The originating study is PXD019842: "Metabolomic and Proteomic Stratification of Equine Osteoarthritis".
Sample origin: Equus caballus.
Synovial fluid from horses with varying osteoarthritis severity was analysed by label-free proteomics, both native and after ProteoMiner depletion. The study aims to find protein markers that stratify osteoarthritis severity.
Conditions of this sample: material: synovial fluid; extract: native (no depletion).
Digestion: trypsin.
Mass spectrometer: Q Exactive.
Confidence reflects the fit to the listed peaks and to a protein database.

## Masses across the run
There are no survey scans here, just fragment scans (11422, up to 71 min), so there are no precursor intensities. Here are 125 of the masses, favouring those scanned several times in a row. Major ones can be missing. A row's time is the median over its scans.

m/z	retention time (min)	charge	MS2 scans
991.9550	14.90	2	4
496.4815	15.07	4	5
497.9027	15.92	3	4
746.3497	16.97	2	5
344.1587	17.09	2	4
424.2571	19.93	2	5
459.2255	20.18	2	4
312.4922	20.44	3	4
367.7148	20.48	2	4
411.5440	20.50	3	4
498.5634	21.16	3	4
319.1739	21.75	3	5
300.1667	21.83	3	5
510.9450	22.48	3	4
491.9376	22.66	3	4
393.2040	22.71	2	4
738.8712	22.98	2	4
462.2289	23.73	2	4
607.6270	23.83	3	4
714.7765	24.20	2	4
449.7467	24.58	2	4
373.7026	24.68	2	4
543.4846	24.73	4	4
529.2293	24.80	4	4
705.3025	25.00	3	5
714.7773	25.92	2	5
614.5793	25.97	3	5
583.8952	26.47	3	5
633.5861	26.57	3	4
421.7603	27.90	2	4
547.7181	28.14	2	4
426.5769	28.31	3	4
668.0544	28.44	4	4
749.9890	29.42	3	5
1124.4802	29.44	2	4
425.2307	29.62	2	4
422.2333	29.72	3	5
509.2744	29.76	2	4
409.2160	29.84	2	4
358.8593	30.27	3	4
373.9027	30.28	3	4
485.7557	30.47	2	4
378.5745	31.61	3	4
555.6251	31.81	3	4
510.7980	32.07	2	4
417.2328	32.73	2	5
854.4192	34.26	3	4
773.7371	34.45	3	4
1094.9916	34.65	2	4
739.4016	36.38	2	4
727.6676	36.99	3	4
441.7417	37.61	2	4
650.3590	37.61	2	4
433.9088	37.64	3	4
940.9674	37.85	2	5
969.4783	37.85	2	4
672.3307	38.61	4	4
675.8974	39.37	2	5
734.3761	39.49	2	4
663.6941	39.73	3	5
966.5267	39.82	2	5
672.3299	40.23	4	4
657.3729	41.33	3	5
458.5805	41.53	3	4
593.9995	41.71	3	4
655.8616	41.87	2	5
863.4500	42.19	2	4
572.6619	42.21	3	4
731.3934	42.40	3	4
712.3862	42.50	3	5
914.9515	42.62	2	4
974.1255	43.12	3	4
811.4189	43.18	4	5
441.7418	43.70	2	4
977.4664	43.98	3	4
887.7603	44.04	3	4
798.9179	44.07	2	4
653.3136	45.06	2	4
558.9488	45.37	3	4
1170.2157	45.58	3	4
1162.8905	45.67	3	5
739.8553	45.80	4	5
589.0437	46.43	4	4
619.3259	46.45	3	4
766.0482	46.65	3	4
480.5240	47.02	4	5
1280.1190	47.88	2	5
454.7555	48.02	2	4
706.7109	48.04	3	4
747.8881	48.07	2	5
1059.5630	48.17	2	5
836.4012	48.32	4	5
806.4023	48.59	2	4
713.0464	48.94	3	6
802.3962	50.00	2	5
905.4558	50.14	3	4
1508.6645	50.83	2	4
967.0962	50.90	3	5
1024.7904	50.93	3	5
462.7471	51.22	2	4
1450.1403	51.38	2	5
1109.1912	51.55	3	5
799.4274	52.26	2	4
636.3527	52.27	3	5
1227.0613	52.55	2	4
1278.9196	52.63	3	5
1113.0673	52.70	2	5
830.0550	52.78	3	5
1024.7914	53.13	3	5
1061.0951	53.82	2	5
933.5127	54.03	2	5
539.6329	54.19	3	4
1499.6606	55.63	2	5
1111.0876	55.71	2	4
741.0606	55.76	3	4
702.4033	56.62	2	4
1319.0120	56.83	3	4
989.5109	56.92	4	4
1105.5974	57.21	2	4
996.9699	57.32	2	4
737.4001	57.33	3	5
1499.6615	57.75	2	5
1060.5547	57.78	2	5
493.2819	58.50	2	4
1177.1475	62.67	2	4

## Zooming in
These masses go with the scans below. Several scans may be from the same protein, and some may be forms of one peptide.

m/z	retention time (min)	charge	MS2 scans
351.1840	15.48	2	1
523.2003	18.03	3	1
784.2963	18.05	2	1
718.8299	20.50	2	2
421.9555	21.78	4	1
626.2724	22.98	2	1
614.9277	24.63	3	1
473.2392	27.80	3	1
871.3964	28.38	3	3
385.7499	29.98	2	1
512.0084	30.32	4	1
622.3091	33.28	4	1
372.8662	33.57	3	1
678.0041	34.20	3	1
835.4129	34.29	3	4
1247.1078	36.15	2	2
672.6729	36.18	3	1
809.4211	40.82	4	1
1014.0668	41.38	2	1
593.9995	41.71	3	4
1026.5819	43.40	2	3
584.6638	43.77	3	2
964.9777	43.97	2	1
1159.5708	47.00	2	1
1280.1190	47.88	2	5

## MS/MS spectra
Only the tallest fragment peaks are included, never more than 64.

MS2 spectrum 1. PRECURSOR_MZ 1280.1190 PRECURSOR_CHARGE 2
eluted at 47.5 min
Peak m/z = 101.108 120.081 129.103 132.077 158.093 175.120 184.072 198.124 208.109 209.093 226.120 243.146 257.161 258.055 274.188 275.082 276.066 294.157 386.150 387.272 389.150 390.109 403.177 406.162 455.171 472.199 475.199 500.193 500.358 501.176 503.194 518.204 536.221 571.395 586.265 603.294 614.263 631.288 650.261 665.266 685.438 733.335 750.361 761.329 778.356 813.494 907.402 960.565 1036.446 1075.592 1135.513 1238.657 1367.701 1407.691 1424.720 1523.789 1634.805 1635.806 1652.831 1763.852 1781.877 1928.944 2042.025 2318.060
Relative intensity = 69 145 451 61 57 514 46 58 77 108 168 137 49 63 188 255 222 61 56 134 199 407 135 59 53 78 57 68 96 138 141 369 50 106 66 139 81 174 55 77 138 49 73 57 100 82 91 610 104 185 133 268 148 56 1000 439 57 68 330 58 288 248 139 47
Fragment assignments: 101.108 is a1, 120.081 is Imm-F, 158.093 is y1-NH3, 175.120 is y1, 226.120 is b2-NH3, 243.146 is b2, 257.161 is y2-NH3, 274.188 is y2, 275.082 is int(NC(cam)), 276.066 is int(C(cam)D), 386.150 is b3-NH3, 387.272 is y3, 389.150 is int(C(cam)DL), 390.109 is int(NC(cam)D), 403.177 is b3, 406.162 is int(FEE), 500.193 is b4-H2O, 500.358 is y4, 501.176 is b4-NH3, 503.194 is int(NC(cam)DL), 518.204 is b4, 536.221 is int(C(cam)DLF), 571.395 is y5, 603.294 is a5, 614.263 is b5-NH3, 631.288 is b5, 685.438 is y6, 750.361 is a6, 761.329 is b6-NH3, 778.356 is b6, 813.494 is y7, 907.402 is b7, 960.565 is y8, 1036.446 is b8, 1075.592 is y9, 1135.513 is b9, 1238.657 is y10, 1367.701 is y11, 1407.691 is y12-NH3, 1424.720 is y12, 1523.789 is y13, 1635.806 is y14-NH3, 1652.831 is y14, 1763.852 is y15-H2O, 1781.877 is y15, 1928.944 is y16, 2042.025 is y17
Peptide candidates:
1. KNC(cam)DLFEEVGEYDFQNALIVR (confident, 99%)
Source protein: Albumin (ALB, P35747)

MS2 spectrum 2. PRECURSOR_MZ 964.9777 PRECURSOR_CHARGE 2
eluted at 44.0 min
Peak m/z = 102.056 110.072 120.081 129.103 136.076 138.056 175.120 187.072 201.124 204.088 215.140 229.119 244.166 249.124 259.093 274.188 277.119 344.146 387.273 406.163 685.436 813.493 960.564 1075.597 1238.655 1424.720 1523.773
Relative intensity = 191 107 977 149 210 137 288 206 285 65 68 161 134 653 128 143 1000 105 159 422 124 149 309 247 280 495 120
Compared with scan 1, this peptide measures about 630.28 Da lighter. The peaks in common include scan 1's y2, y3, y6, y7, y8, y9, y10 and y12. Shifted by that mass: that scan's b7 to 277.119 (b2 here), b8 to 406.163 (b3 here).
Fragment assignments: 102.056 is Imm-E, 120.081 is Imm-F, 136.076 is Imm-Y, 175.120 is y1, 187.072 is int(GE), 201.124 is int(EV-CO), 229.119 is int(EV), 249.124 is a2, 259.093 is int(EE), 274.188 is y2, 277.119 is b2, 387.273 is y3, 406.163 is b3, 685.436 is y6, 813.493 is y7, 960.564 is y8, 1075.597 is y9, 1238.655 is y10, 1424.720 is y12
Peptide candidates:
1. FEEVGEYDFQNALIVR (confident, 99%)
Source protein: Albumin (ALB, P35747)

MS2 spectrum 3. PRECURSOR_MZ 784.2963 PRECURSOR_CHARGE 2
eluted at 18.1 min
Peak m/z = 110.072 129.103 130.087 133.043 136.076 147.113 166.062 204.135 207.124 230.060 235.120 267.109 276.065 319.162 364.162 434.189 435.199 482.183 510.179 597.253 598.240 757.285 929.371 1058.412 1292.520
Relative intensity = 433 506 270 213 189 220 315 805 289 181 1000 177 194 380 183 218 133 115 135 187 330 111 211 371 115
Fragment assignments: 110.072 is Imm-H, 129.103 is y1-H2O, 130.087 is y1-NH3, 133.043 is a1, 136.076 is Imm-Y, 147.113 is y1, 204.135 is y2, 207.124 is int(PH-CO), 235.120 is int(PH), 267.109 is int(HE), 276.065 is b2, 319.162 is y3, 364.162 is int(PHE), 434.189 is y4, 435.199 is int(PHEA), 482.183 is a4, 510.179 is b4, 597.253 is y5, 598.240 is y10++, 757.285 is y6, 929.371 is y8, 1058.412 is y9, 1292.520 is y11
Peptide candidates:
1. C(cam)DPHEATC(cam)YDDGK (confident, 99%)
Source protein: Fibronectin (FN1, Q28377)

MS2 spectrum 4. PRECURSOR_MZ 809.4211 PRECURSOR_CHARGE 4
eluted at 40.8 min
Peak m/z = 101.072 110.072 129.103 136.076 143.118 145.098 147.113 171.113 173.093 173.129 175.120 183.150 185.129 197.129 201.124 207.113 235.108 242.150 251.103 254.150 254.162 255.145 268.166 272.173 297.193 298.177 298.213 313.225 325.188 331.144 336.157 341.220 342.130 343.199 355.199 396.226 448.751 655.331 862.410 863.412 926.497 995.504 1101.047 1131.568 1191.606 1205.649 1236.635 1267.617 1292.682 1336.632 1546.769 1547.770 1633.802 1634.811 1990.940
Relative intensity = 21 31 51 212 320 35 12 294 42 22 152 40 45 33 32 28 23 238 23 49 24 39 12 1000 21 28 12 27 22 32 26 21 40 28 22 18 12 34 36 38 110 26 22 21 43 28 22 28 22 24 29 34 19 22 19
Fragment assignments: 136.076 is Imm-Y, 143.118 is a2, 145.098 is int(TA-CO), 171.113 is b2, 173.093 is int(TA), 173.129 is int(VT-CO), 175.120 is y1, 185.129 is int(IA), 201.124 is int(VT), 207.113 is int(AY-CO), 235.108 is int(AY), 242.150 is b3, 251.103 is int(YS), 254.162 is y2-H2O, 255.145 is y2-NH3, 268.166 is int(PLG), 272.173 is y2, 297.193 is int(AKP), 298.177 is int(SPL), 313.225 is a4, 336.157 is int(TAY), 341.220 is b4, 342.130 is int(PED), 343.199 is int(AVTA), 355.199 is int(KPE), 655.331 is int(PSLLED), 926.497 is y8, 1131.568 is y20++, 1236.635 is y22++, 1267.617 is y11, 1634.811 is y14-H2O
Peptide candidates:
1. GIAVTAYSPLGSPDRPWAKPEDPSLLEDPR (probable, 90%)
Source protein: Aldo-keto reductase family 1 member B1 (AKR1B1, F7DMQ3)

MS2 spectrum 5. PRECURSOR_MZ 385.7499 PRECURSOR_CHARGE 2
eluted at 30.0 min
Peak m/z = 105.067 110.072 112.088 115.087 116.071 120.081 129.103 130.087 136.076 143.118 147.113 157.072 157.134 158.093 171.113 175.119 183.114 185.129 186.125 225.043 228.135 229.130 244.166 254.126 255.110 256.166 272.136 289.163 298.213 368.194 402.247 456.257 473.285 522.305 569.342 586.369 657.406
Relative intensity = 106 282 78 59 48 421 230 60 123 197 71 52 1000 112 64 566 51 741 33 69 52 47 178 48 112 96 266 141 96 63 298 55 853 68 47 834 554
Fragment assignments: 112.088 is Imm-R-NH3, 157.134 is a2, 158.093 is y1-NH3, 175.119 is y1, 185.129 is b2, 228.135 is int(LN), 256.166 is int(ALA), 272.136 is y2-NH3, 289.163 is y2, 298.213 is b3, 402.247 is y3, 456.257 is y4-NH3, 473.285 is y4, 569.342 is y5-NH3, 586.369 is y5, 657.406 is y6
Peptide candidates:
1. LALALNR (confident, 99%)
Source protein: Albumin (ALB, P35747)

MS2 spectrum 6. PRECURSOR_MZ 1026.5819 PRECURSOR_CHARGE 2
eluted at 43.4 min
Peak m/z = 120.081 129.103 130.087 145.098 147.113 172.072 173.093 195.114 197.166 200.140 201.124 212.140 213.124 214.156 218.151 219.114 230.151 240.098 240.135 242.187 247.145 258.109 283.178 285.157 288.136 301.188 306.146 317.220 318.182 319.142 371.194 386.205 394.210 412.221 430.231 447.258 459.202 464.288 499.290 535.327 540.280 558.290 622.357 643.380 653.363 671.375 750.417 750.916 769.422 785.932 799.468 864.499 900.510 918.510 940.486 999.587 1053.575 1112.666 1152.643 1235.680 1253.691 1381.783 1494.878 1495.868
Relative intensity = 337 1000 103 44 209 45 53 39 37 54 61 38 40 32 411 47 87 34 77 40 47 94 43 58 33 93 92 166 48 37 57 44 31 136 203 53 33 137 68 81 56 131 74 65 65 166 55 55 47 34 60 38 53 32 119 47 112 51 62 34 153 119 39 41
Fragment assignments: 120.081 is Imm-F, 129.103 is y1-H2O, 130.087 is y1-NH3, 145.098 is a2, 147.113 is y1, 172.072 is int(GN), 173.093 is b2, 200.140 is y2-H2O, 201.124 is y2-NH3, 212.140 is int(TK-H2O), 218.151 is y2, 219.114 is int(AF), 230.151 is int(TK), 240.098 is int(EQ-H2O), 242.187 is int(LK), 247.145 is int(FV), 258.109 is int(EQ), 283.178 is b3-H2O, 285.157 is int(LGN), 288.136 is int(FSA-H2O), 301.188 is b3, 306.146 is int(FSA), 317.220 is y3, 318.182 is int(AFV), 319.142 is int(GNF), 371.194 is int(EQL), 386.205 is int(KEQ), 412.221 is b4-H2O, 430.231 is b4, 447.258 is y4-NH3, 464.288 is y4, 499.290 is int(KEQL), 535.327 is y5, 540.280 is b5-H2O, 558.290 is b5, 622.357 is y6, 643.380 is a6, 653.363 is b6-H2O, 671.375 is b6, 750.417 is b14-H2O++, 750.916 is b14-NH3++, 769.422 is y7, 785.932 is b15-H2O++, 799.468 is b7, 900.510 is b8, 940.486 is y9, 999.587 is b9, 1053.575 is y10, 1112.666 is b10, 1152.643 is y11, 1235.680 is y12-H2O, 1253.691 is y12, 1381.783 is y13, 1494.878 is y14
Peptide candidates:
1. ATKEQLKTVLGNFSAFVAK (confident, 99%)
Source protein: Albumin (ALB, P35747)

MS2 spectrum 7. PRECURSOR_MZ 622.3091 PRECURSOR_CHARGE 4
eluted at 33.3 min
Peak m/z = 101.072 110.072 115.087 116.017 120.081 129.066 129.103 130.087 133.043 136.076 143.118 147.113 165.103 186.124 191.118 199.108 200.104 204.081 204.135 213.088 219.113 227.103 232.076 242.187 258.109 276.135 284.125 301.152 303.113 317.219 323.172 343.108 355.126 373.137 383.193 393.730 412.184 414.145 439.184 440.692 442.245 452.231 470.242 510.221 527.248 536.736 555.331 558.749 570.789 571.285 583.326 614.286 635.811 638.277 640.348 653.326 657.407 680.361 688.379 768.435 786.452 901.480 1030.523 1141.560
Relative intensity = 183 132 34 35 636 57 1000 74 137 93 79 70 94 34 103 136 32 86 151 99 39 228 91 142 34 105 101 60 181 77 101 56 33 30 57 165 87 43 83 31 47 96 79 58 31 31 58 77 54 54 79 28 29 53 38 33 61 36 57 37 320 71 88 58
Fragment assignments: 101.072 is Imm-Q, 120.081 is Imm-F, 129.103 is y1-H2O, 130.087 is y1-NH3, 133.043 is Imm-C(cam), 147.113 is y1, 186.124 is y2-H2O, 204.135 is y2, 242.187 is b2, 284.125 is int(PDA), 303.113 is int(C(cam)AA), 317.219 is y3, 323.172 is int(PD(-h2o)K), 355.126 is int(QED-H2O), 373.137 is int(QED), 393.730 is y7++, 412.184 is int(PDAQ), 439.184 is int(PEPD), 470.242 is int(PD(-h2o)KF), 510.221 is int(PEPDA), 570.789 is y10-H2O++, 571.285 is y10-NH3++, 583.326 is int(PD(-h2o)KFL), 638.277 is int(PEPDAQ), 640.348 is int(PD(-h2o)KFLG), 653.326 is y11++, 680.361 is b6, 768.435 is y7-H2O, 786.452 is y7, 901.480 is y8, 1030.523 is y9, 1141.560 is y10-NH3
Peptide candidates:
1. LKPEPDAQC(cam)AAFQEDPD(-h2o)KFLGK (unlikely, 35%)
Source protein: Albumin (ALB, P35747), if the peptide is right

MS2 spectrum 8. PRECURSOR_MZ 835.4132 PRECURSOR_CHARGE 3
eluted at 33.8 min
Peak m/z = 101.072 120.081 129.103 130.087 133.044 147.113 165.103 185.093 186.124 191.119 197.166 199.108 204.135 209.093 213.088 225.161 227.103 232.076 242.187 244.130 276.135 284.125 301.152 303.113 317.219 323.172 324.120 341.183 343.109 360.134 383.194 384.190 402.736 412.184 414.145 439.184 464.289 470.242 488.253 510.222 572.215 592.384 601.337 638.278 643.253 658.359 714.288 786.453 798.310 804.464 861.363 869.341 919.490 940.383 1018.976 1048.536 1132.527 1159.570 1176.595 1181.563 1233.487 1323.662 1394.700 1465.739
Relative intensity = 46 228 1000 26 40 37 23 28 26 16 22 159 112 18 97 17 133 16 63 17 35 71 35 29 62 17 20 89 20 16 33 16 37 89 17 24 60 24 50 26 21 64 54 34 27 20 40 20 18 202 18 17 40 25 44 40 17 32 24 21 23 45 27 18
Fragment assignments: 101.072 is Imm-Q, 120.081 is Imm-F, 129.103 is y1-H2O, 130.087 is y1-NH3, 133.044 is Imm-C(cam), 147.113 is y1, 186.124 is y2-H2O, 204.135 is y2, 225.161 is b2-NH3, 242.187 is b2, 284.125 is int(PDA), 303.113 is int(C(cam)AA), 317.219 is y3, 341.183 is int(PDK), 360.134 is int(AQC(cam)), 402.736 is y7++, 412.184 is int(PDAQ), 439.184 is int(PEPD), 464.289 is y4, 488.253 is int(PDKF), 510.222 is int(PEPDA), 572.215 is int(PDAQC(cam)), 592.384 is y5, 601.337 is int(PDKFL), 638.278 is int(PEPDAQ), 643.253 is int(PDAQC(cam)A), 658.359 is int(PDKFLG), 786.453 is y7-H2O, 804.464 is y7, 919.490 is y8, 1018.976 is y18++, 1048.536 is y9, 1159.570 is y10-NH3, 1176.595 is y10, 1181.563 is b11, 1323.662 is y11, 1394.700 is y12, 1465.739 is y13
Peptide candidates:
1. LKPEPDAQC(cam)AAFQEDPDKFLGK (confident, 99%)
Source protein: Albumin (ALB, P35747)

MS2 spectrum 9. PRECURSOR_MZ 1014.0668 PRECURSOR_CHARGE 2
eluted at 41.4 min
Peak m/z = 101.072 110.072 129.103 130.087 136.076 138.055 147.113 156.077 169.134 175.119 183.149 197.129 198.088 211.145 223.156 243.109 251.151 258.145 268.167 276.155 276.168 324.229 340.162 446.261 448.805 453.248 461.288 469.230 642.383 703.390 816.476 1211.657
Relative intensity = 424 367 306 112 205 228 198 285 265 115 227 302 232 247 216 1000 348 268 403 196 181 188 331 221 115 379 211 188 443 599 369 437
Fragment assignments: 101.072 is a1, 110.072 is Imm-H, 129.103 is y1-H2O, 130.087 is y1-NH3, 147.113 is y1, 169.134 is int(PV-CO), 183.149 is int(PI-CO), 197.129 is int(PV), 211.145 is int(PI), 223.156 is int(LH-CO), 243.109 is b2, 251.151 is int(LH), 258.145 is y2-H2O, 268.167 is int(PVA), 276.155 is y2, 324.229 is int(PIL), 340.162 is b3, 446.261 is y4, 453.248 is b4, 461.288 is int(PILH), 469.230 is int(IPEE), 642.383 is y6, 703.390 is b6, 816.476 is b7, 1211.657 is y11
Peptide candidates:
1. (cam)-ANPILHIPEELTPVAVEK (likely, 75%)
Source protein: Carboxylic ester hydrolase (LOC100050685, A0A9L0SFT5), if the peptide is right

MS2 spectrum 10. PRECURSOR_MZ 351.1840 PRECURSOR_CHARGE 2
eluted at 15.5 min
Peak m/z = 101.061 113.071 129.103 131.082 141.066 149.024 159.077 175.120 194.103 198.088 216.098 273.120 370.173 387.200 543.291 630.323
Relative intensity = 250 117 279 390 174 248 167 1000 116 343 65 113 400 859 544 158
Fragment assignments: 131.082 is a2, 141.066 is b2-H2O, 159.077 is b2, 175.120 is y1, 198.088 is b3-H2O, 216.098 is b3, 273.120 is y2-NH3, 370.173 is y3-NH3, 387.200 is y3, 543.291 is y5, 630.323 is y6
Peptide candidates:
1. ASGVPDR (confident, 99%)
Source protein: Immmunoglobulin lambda light chain variable region (IGL, A0A0A1E6F3)

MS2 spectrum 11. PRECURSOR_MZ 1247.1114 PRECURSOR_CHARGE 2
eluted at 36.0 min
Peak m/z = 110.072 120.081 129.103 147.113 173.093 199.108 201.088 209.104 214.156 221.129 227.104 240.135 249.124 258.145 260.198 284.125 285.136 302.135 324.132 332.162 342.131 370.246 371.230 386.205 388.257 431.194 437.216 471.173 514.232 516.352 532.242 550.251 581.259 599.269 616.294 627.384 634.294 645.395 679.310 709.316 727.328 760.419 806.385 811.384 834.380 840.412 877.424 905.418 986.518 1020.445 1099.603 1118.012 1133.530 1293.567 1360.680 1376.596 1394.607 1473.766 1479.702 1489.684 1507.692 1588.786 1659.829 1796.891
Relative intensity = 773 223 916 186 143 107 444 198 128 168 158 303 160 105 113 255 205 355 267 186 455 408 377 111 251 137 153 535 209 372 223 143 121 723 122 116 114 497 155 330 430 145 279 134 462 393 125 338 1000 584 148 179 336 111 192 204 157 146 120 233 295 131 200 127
Fragment assignments: 110.072 is Imm-H, 120.081 is Imm-F, 129.103 is y1-H2O, 147.113 is y1, 173.093 is a2, 199.108 is int(PE-CO), 201.088 is b2, 209.104 is int(HA), 221.129 is int(TF-CO), 227.104 is int(PE), 240.135 is int(EK-H2O), 249.124 is int(TF), 258.145 is int(EK), 260.198 is y2, 284.125 is b3-H2O, 285.136 is int(FH), 302.135 is b3, 324.132 is int(HAD), 342.131 is int(PED), 370.246 is y3-H2O, 371.230 is y3-NH3, 386.205 is int(EKQ), 388.257 is y3, 431.194 is b4-H2O, 437.216 is int(HADI), 471.173 is int(PEDE), 516.352 is y4, 532.242 is b5-H2O, 550.251 is b5, 599.269 is int(PEDEK), 627.384 is y5-H2O, 645.395 is y5, 679.310 is b6-H2O, 727.328 is int(PEDEKQ), 760.419 is y6, 806.385 is a7, 834.380 is b7, 877.424 is a8, 905.418 is b8, 986.518 is y8, 1020.445 is b9, 1099.603 is y9, 1133.530 is b10, 1293.567 is b11, 1360.680 is y11, 1376.596 is b12-H2O, 1394.607 is b12, 1473.766 is y12, 1479.702 is a13, 1489.684 is b13-H2O, 1507.692 is b13, 1588.786 is y13, 1659.829 is y14, 1796.891 is y15
Peptide candidates:
1. AETFTFHADIC(cam)TLPEDEKQIK (confident, 99%)
Source protein: Albumin (ALB, P35747)

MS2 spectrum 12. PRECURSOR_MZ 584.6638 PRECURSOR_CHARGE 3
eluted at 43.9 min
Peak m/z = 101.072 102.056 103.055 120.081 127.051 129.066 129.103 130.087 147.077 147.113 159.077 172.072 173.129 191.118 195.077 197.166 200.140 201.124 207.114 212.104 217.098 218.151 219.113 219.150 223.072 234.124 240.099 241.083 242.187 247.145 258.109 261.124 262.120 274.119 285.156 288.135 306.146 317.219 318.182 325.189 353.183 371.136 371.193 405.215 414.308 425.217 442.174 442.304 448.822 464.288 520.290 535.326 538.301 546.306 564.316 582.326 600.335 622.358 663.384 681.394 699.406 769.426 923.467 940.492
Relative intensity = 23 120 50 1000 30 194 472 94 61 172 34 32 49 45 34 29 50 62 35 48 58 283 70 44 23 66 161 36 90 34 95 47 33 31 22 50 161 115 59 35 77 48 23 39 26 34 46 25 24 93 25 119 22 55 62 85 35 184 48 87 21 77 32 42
Compared with scan 6, this peptide measures about 300.18 Da lighter. Shared peaks include scan 6's y1, y2, y3, y4, y5, y6, y7 and y9. Shifted by that mass: scan 6's b5 to 258.109 (b2 here), b6 to 371.193 (b3 here), b8 to 600.335 (b5 here), b9 to 699.406 (b6 here).
Fragment assignments: 101.072 is Imm-Q, 102.056 is a1, 120.081 is Imm-F, 129.103 is y1-H2O, 130.087 is y1-NH3, 147.113 is y1, 159.077 is int(SA), 172.072 is int(GN), 191.118 is int(AF-CO), 200.140 is y2-H2O, 201.124 is y2-NH3, 218.151 is y2, 219.113 is int(AF), 219.150 is int(FV-CO), 234.124 is int(NF-CO), 240.099 is b2-H2O, 241.083 is b2-NH3, 242.187 is int(LK), 247.145 is int(FV), 258.109 is b2, 262.120 is int(NF), 285.156 is int(LGN), 288.135 is int(FSA-H2O), 306.146 is int(FSA), 317.219 is y3, 318.182 is int(AFV), 353.183 is b3-H2O, 371.193 is b3, 405.215 is int(SAFV), 442.304 is int(LKTV), 464.288 is y4, 535.326 is y5, 582.326 is b5-H2O, 600.335 is b5, 622.358 is y6, 681.394 is b6-H2O, 699.406 is b6, 769.426 is y7, 923.467 is y9-NH3, 940.492 is y9
Peptide candidates:
1. EQLKTVLGNFSAFVAK (confident, 99%)
Source protein: Albumin (ALB, P35747)

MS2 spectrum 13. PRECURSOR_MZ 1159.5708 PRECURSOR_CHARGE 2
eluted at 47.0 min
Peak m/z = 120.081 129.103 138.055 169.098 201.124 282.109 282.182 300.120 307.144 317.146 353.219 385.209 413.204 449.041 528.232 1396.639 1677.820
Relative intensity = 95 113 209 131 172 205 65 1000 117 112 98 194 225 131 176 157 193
Fragment assignments: 120.081 is Imm-F, 129.103 is y1-H2O, 201.124 is a2, 282.109 is int(PSD-H2O), 282.182 is int(LPA), 300.120 is int(PSD), 307.144 is y2, 353.219 is int(PALA), 385.209 is a4, 413.204 is b4, 528.232 is b5, 1396.639 is y12, 1677.820 is y15
Peptide candidates:
1. DLPSDLPALAADFAEDKEIC(cam)K (probable, 90%)
Source protein: Albumin (ALB, P35747)

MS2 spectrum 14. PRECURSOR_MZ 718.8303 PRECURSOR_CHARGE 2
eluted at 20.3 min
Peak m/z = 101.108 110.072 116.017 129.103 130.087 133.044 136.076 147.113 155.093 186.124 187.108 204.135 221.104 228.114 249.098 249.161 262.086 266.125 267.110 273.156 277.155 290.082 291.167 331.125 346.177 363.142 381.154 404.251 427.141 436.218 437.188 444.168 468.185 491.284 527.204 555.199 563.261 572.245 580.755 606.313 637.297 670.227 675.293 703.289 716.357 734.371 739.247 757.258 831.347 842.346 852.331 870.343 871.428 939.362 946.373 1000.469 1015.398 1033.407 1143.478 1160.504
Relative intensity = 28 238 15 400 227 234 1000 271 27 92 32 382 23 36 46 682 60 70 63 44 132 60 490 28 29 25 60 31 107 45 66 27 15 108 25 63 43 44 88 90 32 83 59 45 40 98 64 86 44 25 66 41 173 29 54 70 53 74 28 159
Fragment assignments: 101.108 is Imm-K, 110.072 is Imm-H, 129.103 is y1-H2O, 130.087 is y1-NH3, 133.044 is Imm-C(cam), 136.076 is Imm-Y, 147.113 is y1, 186.124 is y2-H2O, 187.108 is y2-NH3, 204.135 is y2, 249.098 is int(EH-H2O), 249.161 is a2, 262.086 is int(C(cam)E-CO), 266.125 is int(HQ), 267.110 is int(EH), 273.156 is y3-H2O, 277.155 is b2, 290.082 is int(C(cam)E), 291.167 is y3, 331.125 is int(QDS), 381.154 is int(HQD), 404.251 is y4, 427.141 is int(C(cam)EH), 436.218 is y8++, 437.188 is b3, 468.185 is int(HQDS), 491.284 is y5, 555.199 is int(C(cam)EHQ), 572.245 is y10-NH3++, 580.755 is y10++, 606.313 is y6, 637.297 is y11++, 675.293 is a5, 703.289 is b5, 716.357 is y7-H2O, 734.371 is y7, 831.347 is b6, 871.428 is y8, 946.373 is b7, 1000.469 is y9, 1015.398 is b8-H2O, 1033.407 is b8, 1143.478 is y10-NH3, 1160.504 is y10
Peptide candidates:
1. YIC(cam)EHQDSISGK (confident, 99%)
Source protein: Albumin (ALB, P35747)

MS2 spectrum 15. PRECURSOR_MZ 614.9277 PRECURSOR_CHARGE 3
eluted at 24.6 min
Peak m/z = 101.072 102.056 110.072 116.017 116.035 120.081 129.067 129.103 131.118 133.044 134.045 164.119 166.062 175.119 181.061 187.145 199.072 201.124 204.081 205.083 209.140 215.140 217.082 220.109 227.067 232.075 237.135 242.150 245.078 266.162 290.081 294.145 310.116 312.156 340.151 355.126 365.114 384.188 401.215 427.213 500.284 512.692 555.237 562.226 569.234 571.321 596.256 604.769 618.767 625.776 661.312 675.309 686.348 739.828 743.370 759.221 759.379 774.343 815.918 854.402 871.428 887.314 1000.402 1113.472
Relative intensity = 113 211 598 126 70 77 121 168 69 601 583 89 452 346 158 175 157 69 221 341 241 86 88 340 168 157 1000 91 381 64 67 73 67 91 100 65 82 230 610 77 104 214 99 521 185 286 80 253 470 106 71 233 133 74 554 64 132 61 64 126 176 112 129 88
Fragment assignments: 102.056 is Imm-E, 110.072 is Imm-H, 116.035 is y1-H2O, 133.044 is Imm-C(cam), 134.045 is y1, 205.083 is y2, 209.140 is a2, 237.135 is b2, 310.116 is int(HGD), 365.114 is y3, 555.237 is int(HKEC(cam)), 562.226 is b9++, 618.767 is b10++, 675.309 is b11++, 739.828 is b12++
Peptide candidates:
1. VHKEC(cam)C(cam)HGDLLEC(cam)AD (confident, 99%)
Source protein: Albumin (ALB, P35747)

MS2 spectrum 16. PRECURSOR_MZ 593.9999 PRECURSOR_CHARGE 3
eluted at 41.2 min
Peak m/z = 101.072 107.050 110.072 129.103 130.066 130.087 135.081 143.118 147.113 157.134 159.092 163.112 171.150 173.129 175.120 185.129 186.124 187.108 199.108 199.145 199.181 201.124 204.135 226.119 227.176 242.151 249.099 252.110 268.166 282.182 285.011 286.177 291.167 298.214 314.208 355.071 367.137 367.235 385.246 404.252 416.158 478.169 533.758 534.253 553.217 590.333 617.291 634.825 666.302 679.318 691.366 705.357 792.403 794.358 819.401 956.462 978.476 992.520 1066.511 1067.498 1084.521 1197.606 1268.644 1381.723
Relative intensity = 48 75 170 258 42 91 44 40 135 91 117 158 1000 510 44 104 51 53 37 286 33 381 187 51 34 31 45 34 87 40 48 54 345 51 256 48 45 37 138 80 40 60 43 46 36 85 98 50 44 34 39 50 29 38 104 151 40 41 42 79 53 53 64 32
Fragment assignments: 101.072 is Imm-Q, 110.072 is Imm-H, 129.103 is y1-H2O, 130.087 is y1-NH3, 147.113 is y1, 157.134 is int(LA-CO), 159.092 is Imm-W, 171.150 is a2, 173.129 is int(SI-CO), 185.129 is int(LA), 186.124 is y2-H2O, 187.108 is y2-NH3, 199.145 is b2, 199.181 is int(IL-CO), 201.124 is int(SI), 204.135 is y2, 227.176 is int(IL), 242.151 is int(IQ), 252.110 is int(HN), 268.166 is b3-H2O, 286.177 is b3, 291.167 is y3, 298.214 is int(ILA), 314.208 is int(SIL), 367.137 is int(HND), 385.246 is int(SILA), 404.252 is y4, 416.158 is int(NDW), 533.758 is y9-H2O++, 534.253 is y9-NH3++, 553.217 is int(HNDW), 590.333 is y5, 634.825 is y11++, 691.366 is y12++, 705.357 is y6, 819.401 is y7, 956.462 is y8, 1066.511 is y9-H2O, 1067.498 is y9-NH3, 1084.521 is y9, 1197.606 is y10, 1268.644 is y11, 1381.723 is y12
Peptide candidates:
1. VVSILAIQHNDWLSGK (likely, 75%)

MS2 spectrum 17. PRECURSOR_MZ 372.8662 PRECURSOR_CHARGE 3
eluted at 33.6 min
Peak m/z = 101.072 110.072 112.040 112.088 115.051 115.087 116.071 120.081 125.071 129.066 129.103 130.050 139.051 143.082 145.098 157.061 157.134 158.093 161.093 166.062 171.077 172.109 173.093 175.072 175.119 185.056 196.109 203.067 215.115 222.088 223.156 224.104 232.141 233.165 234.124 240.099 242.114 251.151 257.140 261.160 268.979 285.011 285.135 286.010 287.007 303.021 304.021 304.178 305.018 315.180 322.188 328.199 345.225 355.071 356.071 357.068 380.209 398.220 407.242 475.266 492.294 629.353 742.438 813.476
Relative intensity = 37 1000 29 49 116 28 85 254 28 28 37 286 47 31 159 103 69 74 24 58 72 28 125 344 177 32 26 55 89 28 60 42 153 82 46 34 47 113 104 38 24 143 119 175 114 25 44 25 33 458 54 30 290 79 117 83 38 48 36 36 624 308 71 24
Fragment assignments: 110.072 is Imm-H, 112.088 is Imm-R-NH3, 120.081 is Imm-F, 145.098 is int(TA-CO), 158.093 is y1-NH3, 173.093 is int(TA), 175.072 is a2, 175.119 is y1, 185.056 is b2-H2O, 203.067 is b2, 215.115 is y2-NH3, 223.156 is int(LH-CO), 232.141 is y2, 233.165 is int(FL-CO), 251.151 is int(LH), 257.140 is int(HF-CO), 261.160 is int(FL), 285.135 is int(HF), 315.180 is y5++, 322.188 is int(ALH), 328.199 is y3-NH3, 345.225 is y3, 398.220 is int(LHF), 407.242 is y7++, 475.266 is y4-NH3, 492.294 is y4, 629.353 is y5, 742.438 is y6, 813.476 is y7
Peptide candidates:
1. DSTALHFLGR (confident, 99%)
Source protein: Angiotensinogen (AGT, F6W4R2)

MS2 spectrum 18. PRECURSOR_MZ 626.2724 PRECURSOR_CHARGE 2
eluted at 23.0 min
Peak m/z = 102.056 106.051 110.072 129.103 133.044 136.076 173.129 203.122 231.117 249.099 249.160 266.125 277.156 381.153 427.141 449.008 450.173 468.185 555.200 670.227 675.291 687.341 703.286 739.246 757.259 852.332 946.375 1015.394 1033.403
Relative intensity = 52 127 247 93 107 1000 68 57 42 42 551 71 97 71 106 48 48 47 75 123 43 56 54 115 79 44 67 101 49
Against scan 14, this peptide measures about 185.12 Da lighter. Recurring here: scan 14's b2, b5, b7 and b8. Shifted by that mass: that scan's y3 to 106.051 (y1 here).
Fragment assignments: 102.056 is Imm-E, 106.051 is y1, 110.072 is Imm-H, 133.044 is Imm-C(cam), 136.076 is Imm-Y, 249.160 is a2, 266.125 is int(HQ), 277.156 is b2, 381.153 is int(HQD), 427.141 is int(C(cam)EH), 468.185 is int(HQDS), 555.200 is int(C(cam)EHQ), 675.291 is a5, 703.286 is b5, 946.375 is b7, 1015.394 is b8-H2O, 1033.403 is b8
Peptide candidates:
1. YIC(cam)EHQDSIS (confident, 99%)
Source protein: Albumin (ALB, P35747)

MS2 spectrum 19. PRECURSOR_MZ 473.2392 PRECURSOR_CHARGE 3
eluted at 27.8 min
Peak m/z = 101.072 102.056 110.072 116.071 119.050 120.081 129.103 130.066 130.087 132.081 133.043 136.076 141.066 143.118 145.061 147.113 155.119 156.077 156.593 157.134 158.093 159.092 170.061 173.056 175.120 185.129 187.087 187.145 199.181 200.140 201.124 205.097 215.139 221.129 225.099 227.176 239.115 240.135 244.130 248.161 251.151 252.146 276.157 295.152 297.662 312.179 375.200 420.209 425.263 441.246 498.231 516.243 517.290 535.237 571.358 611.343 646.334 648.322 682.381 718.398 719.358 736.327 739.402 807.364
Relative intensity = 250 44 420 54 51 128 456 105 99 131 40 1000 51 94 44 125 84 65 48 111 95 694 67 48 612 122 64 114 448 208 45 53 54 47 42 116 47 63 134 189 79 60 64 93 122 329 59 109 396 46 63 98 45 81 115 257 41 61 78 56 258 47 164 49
Fragment assignments: 101.072 is Imm-Q, 110.072 is Imm-H, 136.076 is Imm-Y, 145.061 is int(GS), 156.593 is y2++, 158.093 is y1-NH3, 159.092 is Imm-W, 173.056 is int(DG), 175.120 is y1, 240.135 is b2-NH3, 251.151 is int(LH), 295.152 is y2-NH3, 297.662 is y4-NH3++, 312.179 is y2, 425.263 is y3, 498.231 is b5-H2O, 516.243 is b5, 611.343 is y4, 682.381 is y5, 736.327 is b7, 739.402 is y6, 807.364 is b8
Peptide candidates:
1. KQDGSYGAWLHR (confident, 99%)
Source protein: C4a anaphylatoxin (LOC100059239, A0A9L0R7H5)

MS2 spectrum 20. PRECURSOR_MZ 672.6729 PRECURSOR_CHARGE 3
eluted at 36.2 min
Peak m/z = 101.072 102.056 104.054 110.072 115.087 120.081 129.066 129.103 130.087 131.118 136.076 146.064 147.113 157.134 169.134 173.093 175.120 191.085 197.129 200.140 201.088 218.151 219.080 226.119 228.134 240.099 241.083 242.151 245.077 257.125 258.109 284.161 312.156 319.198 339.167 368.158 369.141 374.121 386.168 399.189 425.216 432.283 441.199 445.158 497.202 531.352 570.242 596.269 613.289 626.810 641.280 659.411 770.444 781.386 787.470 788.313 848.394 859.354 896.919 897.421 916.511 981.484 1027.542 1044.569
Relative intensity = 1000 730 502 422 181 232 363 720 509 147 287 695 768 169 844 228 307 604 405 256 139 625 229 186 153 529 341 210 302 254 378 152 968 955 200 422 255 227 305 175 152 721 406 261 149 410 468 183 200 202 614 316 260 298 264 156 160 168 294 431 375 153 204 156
Fragment assignments: 101.072 is Imm-Q, 102.056 is Imm-E, 104.054 is Imm-M, 129.103 is y1-H2O, 130.087 is y1-NH3, 147.113 is y1, 191.085 is a2, 200.140 is y2-H2O, 218.151 is y2, 219.080 is b2, 284.161 is int(SPV), 312.156 is int(PVD), 319.198 is y3, 368.158 is int(QEQ-H2O), 374.121 is int(DEE), 386.168 is int(QEQ), 399.189 is int(SPVD), 432.283 is y4, 441.199 is int(PVDE), 445.158 is int(DEEA), 531.352 is y5, 570.242 is int(PVDEE), 641.280 is int(PVDEEA), 659.411 is y6, 770.444 is y7-NH3, 787.470 is y7, 788.313 is b7, 859.354 is b8, 916.511 is y8, 1027.542 is y9-NH3, 1044.569 is y9
Peptide candidates:
1. MSPVDEEALQEQQVLTAK (confident, 99%)
Source protein: Angiotensinogen (AGT, F6W4R2)

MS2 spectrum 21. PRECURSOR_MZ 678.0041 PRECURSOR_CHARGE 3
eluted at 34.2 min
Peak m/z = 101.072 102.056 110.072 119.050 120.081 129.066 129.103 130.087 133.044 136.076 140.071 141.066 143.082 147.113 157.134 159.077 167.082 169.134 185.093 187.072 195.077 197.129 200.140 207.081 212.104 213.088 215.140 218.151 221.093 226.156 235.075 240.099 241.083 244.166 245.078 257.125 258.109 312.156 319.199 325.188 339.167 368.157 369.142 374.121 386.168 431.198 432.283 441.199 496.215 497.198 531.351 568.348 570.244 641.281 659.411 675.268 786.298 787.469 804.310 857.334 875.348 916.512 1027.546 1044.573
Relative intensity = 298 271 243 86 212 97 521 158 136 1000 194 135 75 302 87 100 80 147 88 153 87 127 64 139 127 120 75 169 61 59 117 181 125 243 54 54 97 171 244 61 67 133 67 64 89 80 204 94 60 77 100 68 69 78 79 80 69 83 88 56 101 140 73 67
Compared with scan 20, this peptide measures about 15.99 Da heavier. Recurring here: that scan's y2, y3, y4, y5, y6, y7, y8 and y9. Moved by the same mass: scan 20's b2 to 235.075, b7 to 804.310, b8 to 875.348.
Fragment assignments: 101.072 is Imm-Q, 102.056 is Imm-E, 129.103 is y1-H2O, 130.087 is y1-NH3, 147.113 is y1, 200.140 is y2-H2O, 207.081 is a2, 218.151 is y2, 235.075 is b2, 312.156 is int(PVD), 319.199 is y3, 368.157 is int(QEQ-H2O), 374.121 is int(DEE), 386.168 is int(QEQ), 431.198 is b4, 432.283 is y4, 441.199 is int(PVDE), 531.351 is y5, 570.244 is int(PVDEE), 641.281 is int(PVDEEA), 659.411 is y6, 675.268 is b6, 786.298 is b7-H2O, 787.469 is y7, 804.310 is b7, 857.334 is b8-H2O, 875.348 is b8, 916.512 is y8, 1027.546 is y9-NH3, 1044.573 is y9
Peptide candidates:
1. M(ox)SPVDEEALQEQQVLTAK (confident, 99%)
Source protein: Angiotensinogen (AGT, F6W4R2)

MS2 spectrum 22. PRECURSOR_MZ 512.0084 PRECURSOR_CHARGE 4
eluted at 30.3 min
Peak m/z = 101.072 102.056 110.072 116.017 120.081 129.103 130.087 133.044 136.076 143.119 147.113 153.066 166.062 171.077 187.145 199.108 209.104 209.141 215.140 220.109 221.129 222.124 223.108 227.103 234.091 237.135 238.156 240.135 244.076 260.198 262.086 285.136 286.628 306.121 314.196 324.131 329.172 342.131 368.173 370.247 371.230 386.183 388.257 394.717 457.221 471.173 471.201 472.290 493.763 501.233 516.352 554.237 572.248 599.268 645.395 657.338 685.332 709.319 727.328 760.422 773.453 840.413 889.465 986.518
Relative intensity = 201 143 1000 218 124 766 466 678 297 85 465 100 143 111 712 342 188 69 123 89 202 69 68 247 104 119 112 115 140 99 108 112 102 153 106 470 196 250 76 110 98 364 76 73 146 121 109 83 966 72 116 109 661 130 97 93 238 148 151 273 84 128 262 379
Compared with scan 11, this peptide measures about 448.20 Da lighter. Recurring here: scan 11's y1, y2, y3, y4, y5, y6 and y8. Moved by the same mass: scan 11's b7 to 386.183 (b3 here), b8 to 457.221 (b4 here), b9 to 572.248 (b5 here), b10 to 685.332 (b6 here).
Fragment assignments: 101.072 is Imm-Q, 102.056 is Imm-E, 110.072 is Imm-H, 120.081 is Imm-F, 129.103 is y1-H2O, 130.087 is y1-NH3, 133.044 is Imm-C(cam), 147.113 is y1, 187.145 is int(TL-CO), 199.108 is int(PE-CO), 209.104 is int(HA), 215.140 is int(TL), 220.109 is b4-H2O++, 221.129 is a2, 227.103 is int(PE), 234.091 is int(C(cam)T-CO), 244.076 is int(C(cam)T-H2O), 260.198 is y2, 262.086 is int(C(cam)T), 285.136 is int(FH), 286.628 is b5++, 314.196 is y5-H2O++, 324.131 is int(HAD), 342.131 is int(PED), 368.173 is b3-H2O, 370.247 is y3-H2O, 371.230 is y3-NH3, 386.183 is b3, 388.257 is y3, 457.221 is b4, 471.173 is int(PEDE), 471.201 is int(FHAD), 493.763 is y8++, 501.233 is int(DEKQ), 516.352 is y4, 554.237 is b5-H2O, 572.248 is b5, 599.268 is int(PEDEK), 645.395 is y5, 657.338 is a6, 685.332 is b6, 727.328 is int(PEDEKQ), 760.422 is y6, 889.465 is y7, 986.518 is y8
Peptide candidates:
1. TFHADIC(cam)TLPEDEKQIK (confident, 99%)
Source protein: Albumin (ALB, P35747)

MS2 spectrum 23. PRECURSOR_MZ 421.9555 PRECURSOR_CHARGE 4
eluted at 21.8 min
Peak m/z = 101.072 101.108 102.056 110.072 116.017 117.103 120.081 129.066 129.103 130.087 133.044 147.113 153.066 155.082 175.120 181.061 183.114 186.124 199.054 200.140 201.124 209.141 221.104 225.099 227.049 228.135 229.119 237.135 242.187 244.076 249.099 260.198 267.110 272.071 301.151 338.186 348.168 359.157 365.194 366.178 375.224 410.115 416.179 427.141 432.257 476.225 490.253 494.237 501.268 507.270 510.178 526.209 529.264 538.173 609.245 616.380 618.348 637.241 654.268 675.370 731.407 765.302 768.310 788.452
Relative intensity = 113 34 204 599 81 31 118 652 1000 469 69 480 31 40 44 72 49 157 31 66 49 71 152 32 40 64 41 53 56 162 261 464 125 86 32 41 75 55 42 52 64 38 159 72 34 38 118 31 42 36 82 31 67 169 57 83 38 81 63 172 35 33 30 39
Fragment assignments: 101.072 is Imm-Q, 101.108 is Imm-K, 102.056 is a1, 110.072 is Imm-H, 129.103 is y1-H2O, 130.087 is y1-NH3, 133.044 is Imm-C(cam), 147.113 is y1, 242.187 is y2-H2O, 260.198 is y2, 272.071 is b2-H2O, 301.151 is int(GKD), 338.186 is y6++, 348.168 is int(EHV-H2O), 359.157 is int(KDD), 365.194 is int(HVQ), 366.178 is int(EHV), 375.224 is y3, 416.179 is int(GKDD), 427.141 is int(C(cam)EH), 490.253 is y4, 494.237 is int(EHVQ), 507.270 is y9-NH3++, 526.209 is int(C(cam)EHV), 538.173 is b4-H2O, 618.348 is y5, 637.241 is b5-H2O, 675.370 is y6, 765.302 is b6-H2O, 788.452 is y7
Peptide candidates:
1. EC(cam)EHVQNLGKDDLK (confident, 99%)
Source protein: Afamin (AFM, F7B3I5)

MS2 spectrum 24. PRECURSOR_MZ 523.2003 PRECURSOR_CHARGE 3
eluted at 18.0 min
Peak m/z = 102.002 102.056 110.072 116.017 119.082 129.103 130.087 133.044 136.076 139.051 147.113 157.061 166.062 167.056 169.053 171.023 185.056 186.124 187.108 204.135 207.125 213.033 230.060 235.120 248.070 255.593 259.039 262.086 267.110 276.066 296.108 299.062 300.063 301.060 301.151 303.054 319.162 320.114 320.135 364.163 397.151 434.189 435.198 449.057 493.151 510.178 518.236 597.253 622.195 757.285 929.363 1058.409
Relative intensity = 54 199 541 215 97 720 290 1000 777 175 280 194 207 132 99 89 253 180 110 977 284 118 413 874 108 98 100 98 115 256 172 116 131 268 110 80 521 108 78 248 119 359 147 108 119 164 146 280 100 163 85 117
Same neutral mass as scan 3, in a different charge state and at about the same time. Shared peaks include that scan's y1, y2, y3, y4, y5, y6, y8 and y9.
Fragment assignments: 102.056 is Imm-E, 110.072 is Imm-H, 129.103 is y1-H2O, 130.087 is y1-NH3, 133.044 is a1, 136.076 is Imm-Y, 147.113 is y1, 186.124 is y2-H2O, 187.108 is y2-NH3, 204.135 is y2, 207.125 is int(PH-CO), 235.120 is int(PH), 248.070 is a2, 255.593 is b4++, 262.086 is int(TC(cam)), 267.110 is int(HE), 276.066 is b2, 301.151 is y3-H2O, 319.162 is y3, 320.114 is b5++, 364.163 is int(PHE), 397.151 is b7-H2O++, 434.189 is y4, 435.198 is int(PHEA), 510.178 is b4, 597.253 is y5, 757.285 is y6, 929.363 is y8, 1058.409 is y9
Peptide candidates:
1. C(cam)DPHEATC(cam)YDDGK (confident, 99%)
Source protein: Fibronectin (FN1, Q28377)

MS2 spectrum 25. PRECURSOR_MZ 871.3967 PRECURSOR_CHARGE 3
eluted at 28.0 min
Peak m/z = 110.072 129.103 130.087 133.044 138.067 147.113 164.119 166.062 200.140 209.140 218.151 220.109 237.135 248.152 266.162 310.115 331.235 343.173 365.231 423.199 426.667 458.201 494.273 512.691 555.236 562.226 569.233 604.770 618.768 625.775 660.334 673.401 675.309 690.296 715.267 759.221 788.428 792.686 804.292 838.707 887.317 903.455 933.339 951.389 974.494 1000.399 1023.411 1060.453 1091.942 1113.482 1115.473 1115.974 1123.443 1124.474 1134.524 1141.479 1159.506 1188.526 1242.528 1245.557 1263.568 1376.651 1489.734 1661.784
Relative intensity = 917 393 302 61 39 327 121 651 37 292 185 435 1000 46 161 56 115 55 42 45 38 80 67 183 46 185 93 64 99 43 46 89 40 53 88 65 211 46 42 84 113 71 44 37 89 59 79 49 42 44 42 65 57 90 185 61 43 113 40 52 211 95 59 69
Relative to scan 15, the neutral mass is about 769.41 Da heavier. The peaks in common include that scan's b2, b9++, b10++ and b11++. Shifted by that mass: scan 15's y1 to 903.455 (y8 here), y2 to 974.494 (y9 here), y3 to 1134.524 (y10 here).
Fragment assignments: 110.072 is Imm-H, 129.103 is y1-H2O, 130.087 is y1-NH3, 133.044 is Imm-C(cam), 147.113 is y1, 200.140 is y2-H2O, 209.140 is a2, 218.151 is y2, 237.135 is b2, 266.162 is int(HK), 310.115 is int(HGD), 331.235 is y3, 343.173 is int(DRA), 365.231 is b3, 423.199 is int(HGDL), 458.201 is int(ADDR), 494.273 is b4, 555.236 is int(HKEC(cam)), 562.226 is b9++, 618.768 is b10++, 673.401 is y6, 675.309 is b11++, 788.428 is y7, 792.686 is y20+++, 903.455 is y8, 951.389 is b7, 974.494 is y9, 1115.473 is y19-H2O++, 1115.974 is y19-NH3++, 1123.443 is b9, 1124.474 is y19++, 1134.524 is y10, 1141.479 is b19++, 1188.526 is y20++, 1245.557 is y11-H2O, 1263.568 is y11, 1376.651 is y12, 1489.734 is y13, 1661.784 is y15
Peptide candidates:
1. VHKEC(cam)C(cam)HGDLLEC(cam)ADDRADLAK (confident, 99%)
Source protein: Albumin (ALB, P35747)

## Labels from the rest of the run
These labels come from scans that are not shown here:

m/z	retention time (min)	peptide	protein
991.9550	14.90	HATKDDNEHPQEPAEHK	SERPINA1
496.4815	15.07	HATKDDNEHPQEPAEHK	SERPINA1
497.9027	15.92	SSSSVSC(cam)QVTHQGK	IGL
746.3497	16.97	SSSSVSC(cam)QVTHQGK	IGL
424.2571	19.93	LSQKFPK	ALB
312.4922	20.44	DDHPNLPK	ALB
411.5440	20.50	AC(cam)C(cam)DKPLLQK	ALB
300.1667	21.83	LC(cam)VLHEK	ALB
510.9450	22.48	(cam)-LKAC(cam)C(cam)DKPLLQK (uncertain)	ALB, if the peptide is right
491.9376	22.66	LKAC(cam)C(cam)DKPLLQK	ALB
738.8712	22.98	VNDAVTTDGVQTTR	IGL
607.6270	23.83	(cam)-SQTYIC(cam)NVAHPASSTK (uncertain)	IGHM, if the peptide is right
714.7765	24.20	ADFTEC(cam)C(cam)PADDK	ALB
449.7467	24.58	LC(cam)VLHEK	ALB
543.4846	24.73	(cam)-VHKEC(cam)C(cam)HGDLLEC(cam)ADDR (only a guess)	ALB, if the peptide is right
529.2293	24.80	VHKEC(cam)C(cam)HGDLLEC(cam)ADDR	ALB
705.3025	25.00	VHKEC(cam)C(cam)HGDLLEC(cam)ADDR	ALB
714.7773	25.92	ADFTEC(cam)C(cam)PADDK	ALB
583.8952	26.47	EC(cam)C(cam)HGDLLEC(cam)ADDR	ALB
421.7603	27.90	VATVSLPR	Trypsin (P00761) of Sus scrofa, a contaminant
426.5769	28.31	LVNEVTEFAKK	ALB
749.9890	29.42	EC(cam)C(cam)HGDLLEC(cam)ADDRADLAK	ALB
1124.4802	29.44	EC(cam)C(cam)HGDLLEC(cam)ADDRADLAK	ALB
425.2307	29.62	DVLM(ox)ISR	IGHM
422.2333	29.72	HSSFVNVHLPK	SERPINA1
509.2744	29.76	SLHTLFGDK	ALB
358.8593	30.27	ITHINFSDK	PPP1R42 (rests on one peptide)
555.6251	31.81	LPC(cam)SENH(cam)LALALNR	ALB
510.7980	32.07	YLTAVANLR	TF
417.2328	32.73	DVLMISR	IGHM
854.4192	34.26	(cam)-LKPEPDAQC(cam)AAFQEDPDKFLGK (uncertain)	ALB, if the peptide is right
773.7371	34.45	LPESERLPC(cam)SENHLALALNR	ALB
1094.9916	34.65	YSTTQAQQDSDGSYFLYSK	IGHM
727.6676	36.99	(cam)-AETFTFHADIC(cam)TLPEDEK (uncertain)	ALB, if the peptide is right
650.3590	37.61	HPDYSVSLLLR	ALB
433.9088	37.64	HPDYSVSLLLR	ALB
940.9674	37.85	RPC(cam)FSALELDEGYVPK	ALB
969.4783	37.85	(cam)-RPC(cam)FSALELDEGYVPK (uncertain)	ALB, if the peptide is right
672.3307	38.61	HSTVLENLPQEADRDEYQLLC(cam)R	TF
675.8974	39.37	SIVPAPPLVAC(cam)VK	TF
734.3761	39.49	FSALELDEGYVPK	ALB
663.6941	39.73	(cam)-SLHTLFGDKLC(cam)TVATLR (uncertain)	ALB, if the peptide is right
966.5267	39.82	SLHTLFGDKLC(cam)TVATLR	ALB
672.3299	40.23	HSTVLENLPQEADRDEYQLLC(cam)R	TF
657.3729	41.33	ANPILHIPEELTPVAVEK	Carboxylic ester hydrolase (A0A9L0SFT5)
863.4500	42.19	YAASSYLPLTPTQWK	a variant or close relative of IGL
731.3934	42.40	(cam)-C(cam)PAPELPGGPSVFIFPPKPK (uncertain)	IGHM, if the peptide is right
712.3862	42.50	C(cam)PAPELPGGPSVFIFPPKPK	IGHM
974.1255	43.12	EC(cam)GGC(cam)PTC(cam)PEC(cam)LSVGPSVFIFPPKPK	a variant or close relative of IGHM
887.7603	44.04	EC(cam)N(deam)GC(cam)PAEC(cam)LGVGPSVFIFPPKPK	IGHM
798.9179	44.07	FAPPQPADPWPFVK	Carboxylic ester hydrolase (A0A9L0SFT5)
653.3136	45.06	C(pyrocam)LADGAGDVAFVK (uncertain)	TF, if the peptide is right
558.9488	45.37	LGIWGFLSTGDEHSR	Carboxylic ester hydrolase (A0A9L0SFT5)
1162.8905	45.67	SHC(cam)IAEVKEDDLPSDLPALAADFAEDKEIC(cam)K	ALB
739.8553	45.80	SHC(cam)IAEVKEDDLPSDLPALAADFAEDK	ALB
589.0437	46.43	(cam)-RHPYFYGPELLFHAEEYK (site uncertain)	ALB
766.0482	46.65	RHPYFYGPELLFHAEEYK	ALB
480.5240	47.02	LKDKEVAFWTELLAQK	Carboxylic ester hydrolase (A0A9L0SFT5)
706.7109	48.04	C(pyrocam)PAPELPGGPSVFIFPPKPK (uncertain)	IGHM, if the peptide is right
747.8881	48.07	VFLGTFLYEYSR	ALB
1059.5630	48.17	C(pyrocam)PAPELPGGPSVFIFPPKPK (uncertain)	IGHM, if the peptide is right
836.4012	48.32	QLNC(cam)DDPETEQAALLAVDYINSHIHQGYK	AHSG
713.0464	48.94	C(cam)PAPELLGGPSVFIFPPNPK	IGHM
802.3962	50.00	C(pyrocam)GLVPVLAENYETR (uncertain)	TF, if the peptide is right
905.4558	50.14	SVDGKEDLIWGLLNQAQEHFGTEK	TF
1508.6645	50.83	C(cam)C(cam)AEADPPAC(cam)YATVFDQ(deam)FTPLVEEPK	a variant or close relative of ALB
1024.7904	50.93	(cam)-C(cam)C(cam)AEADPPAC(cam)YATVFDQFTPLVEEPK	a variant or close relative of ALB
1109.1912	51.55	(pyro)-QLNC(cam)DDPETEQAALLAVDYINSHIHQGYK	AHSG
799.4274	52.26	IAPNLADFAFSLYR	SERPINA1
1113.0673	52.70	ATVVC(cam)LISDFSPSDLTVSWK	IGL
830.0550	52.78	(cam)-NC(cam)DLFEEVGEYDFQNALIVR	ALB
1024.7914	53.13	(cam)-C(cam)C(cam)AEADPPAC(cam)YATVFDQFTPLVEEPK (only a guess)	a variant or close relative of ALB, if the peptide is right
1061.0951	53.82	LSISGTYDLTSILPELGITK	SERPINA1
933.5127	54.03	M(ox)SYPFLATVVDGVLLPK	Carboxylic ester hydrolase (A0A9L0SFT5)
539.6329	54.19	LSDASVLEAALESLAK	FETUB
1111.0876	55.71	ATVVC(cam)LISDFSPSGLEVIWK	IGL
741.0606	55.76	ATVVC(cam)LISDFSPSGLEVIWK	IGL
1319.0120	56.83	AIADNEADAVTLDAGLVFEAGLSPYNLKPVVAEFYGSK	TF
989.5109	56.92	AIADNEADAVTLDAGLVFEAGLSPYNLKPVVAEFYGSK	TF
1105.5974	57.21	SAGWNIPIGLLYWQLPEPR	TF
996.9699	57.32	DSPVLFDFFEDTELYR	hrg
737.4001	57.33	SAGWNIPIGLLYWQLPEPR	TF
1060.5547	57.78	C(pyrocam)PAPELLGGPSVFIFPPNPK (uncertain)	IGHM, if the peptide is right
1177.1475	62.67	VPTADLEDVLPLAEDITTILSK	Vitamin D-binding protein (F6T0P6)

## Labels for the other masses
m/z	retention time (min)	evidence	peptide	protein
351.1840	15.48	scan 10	ASGVPDR	IGL
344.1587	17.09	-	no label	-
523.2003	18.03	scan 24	C(cam)DPHEATC(cam)YDDGK	FN1
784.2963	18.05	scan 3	C(cam)DPHEATC(cam)YDDGK	FN1
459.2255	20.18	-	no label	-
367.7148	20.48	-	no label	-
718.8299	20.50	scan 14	YIC(cam)EHQDSISGK	ALB
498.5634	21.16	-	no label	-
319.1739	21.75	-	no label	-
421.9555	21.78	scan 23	EC(cam)EHVQNLGKDDLK	AFM
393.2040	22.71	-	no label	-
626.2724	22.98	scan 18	YIC(cam)EHQDSIS	ALB
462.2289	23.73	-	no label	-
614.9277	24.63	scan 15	VHKEC(cam)C(cam)HGDLLEC(cam)AD	ALB
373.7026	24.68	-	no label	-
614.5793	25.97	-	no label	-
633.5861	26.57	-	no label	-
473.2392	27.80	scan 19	KQDGSYGAWLHR	C4a anaphylatoxin (A0A9L0R7H5)
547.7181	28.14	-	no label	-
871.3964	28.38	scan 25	VHKEC(cam)C(cam)HGDLLEC(cam)ADDRADLAK	ALB
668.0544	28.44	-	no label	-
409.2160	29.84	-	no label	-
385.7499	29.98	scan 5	LALALNR	ALB
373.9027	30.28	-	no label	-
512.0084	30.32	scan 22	TFHADIC(cam)TLPEDEKQIK	ALB
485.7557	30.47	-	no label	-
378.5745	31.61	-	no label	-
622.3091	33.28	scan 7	LKPEPDAQC(cam)AAFQEDPD(-h2o)KFLGK (only a guess)	ALB, if the peptide is right
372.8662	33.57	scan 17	DSTALHFLGR	AGT
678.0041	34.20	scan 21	M(ox)SPVDEEALQEQQVLTAK	AGT
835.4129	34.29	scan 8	LKPEPDAQC(cam)AAFQEDPDKFLGK	ALB
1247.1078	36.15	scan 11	AETFTFHADIC(cam)TLPEDEKQIK	ALB
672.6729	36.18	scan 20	MSPVDEEALQEQQVLTAK	AGT
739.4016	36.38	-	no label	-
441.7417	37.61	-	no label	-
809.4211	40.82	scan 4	GIAVTAYSPLGSPDRPWAKPEDPSLLEDPR	AKR1B1
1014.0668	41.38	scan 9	(cam)-ANPILHIPEELTPVAVEK (uncertain)	Carboxylic ester hydrolase (A0A9L0SFT5), if the peptide is right
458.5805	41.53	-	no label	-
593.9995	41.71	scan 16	VVSILAIQHNDWLSGK (uncertain)	-
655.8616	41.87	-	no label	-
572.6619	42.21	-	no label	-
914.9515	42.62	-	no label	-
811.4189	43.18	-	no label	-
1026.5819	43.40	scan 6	ATKEQLKTVLGNFSAFVAK	ALB
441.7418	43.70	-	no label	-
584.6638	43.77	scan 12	EQLKTVLGNFSAFVAK	ALB
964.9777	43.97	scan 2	FEEVGEYDFQNALIVR	ALB
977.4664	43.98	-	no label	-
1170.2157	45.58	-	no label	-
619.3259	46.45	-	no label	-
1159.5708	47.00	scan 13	DLPSDLPALAADFAEDKEIC(cam)K	ALB
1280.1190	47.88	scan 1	KNC(cam)DLFEEVGEYDFQNALIVR	ALB
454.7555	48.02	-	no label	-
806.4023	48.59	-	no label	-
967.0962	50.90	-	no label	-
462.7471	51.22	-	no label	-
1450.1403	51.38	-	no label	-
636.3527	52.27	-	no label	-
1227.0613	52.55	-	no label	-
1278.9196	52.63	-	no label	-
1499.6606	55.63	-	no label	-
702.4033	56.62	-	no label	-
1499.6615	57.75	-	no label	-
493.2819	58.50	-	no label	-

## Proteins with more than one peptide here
- Scans 1, 2, 5, 6, 8, 11, 12, 13, 14, 15, 18, 22 and 25: 13 peptides of Albumin (ALB, P35747). These scans cover residues 139-160, 264-297, 320-340, 413-433, 476-482, 527-547 and 562-580 of its 607 residues. Scan 7 may belong here too.
- Scans 17, 20 and 21: 2 peptides of Angiotensinogen (AGT, F6W4R2). These scans cover residues 92-109 and 482-491 of its 499 residues.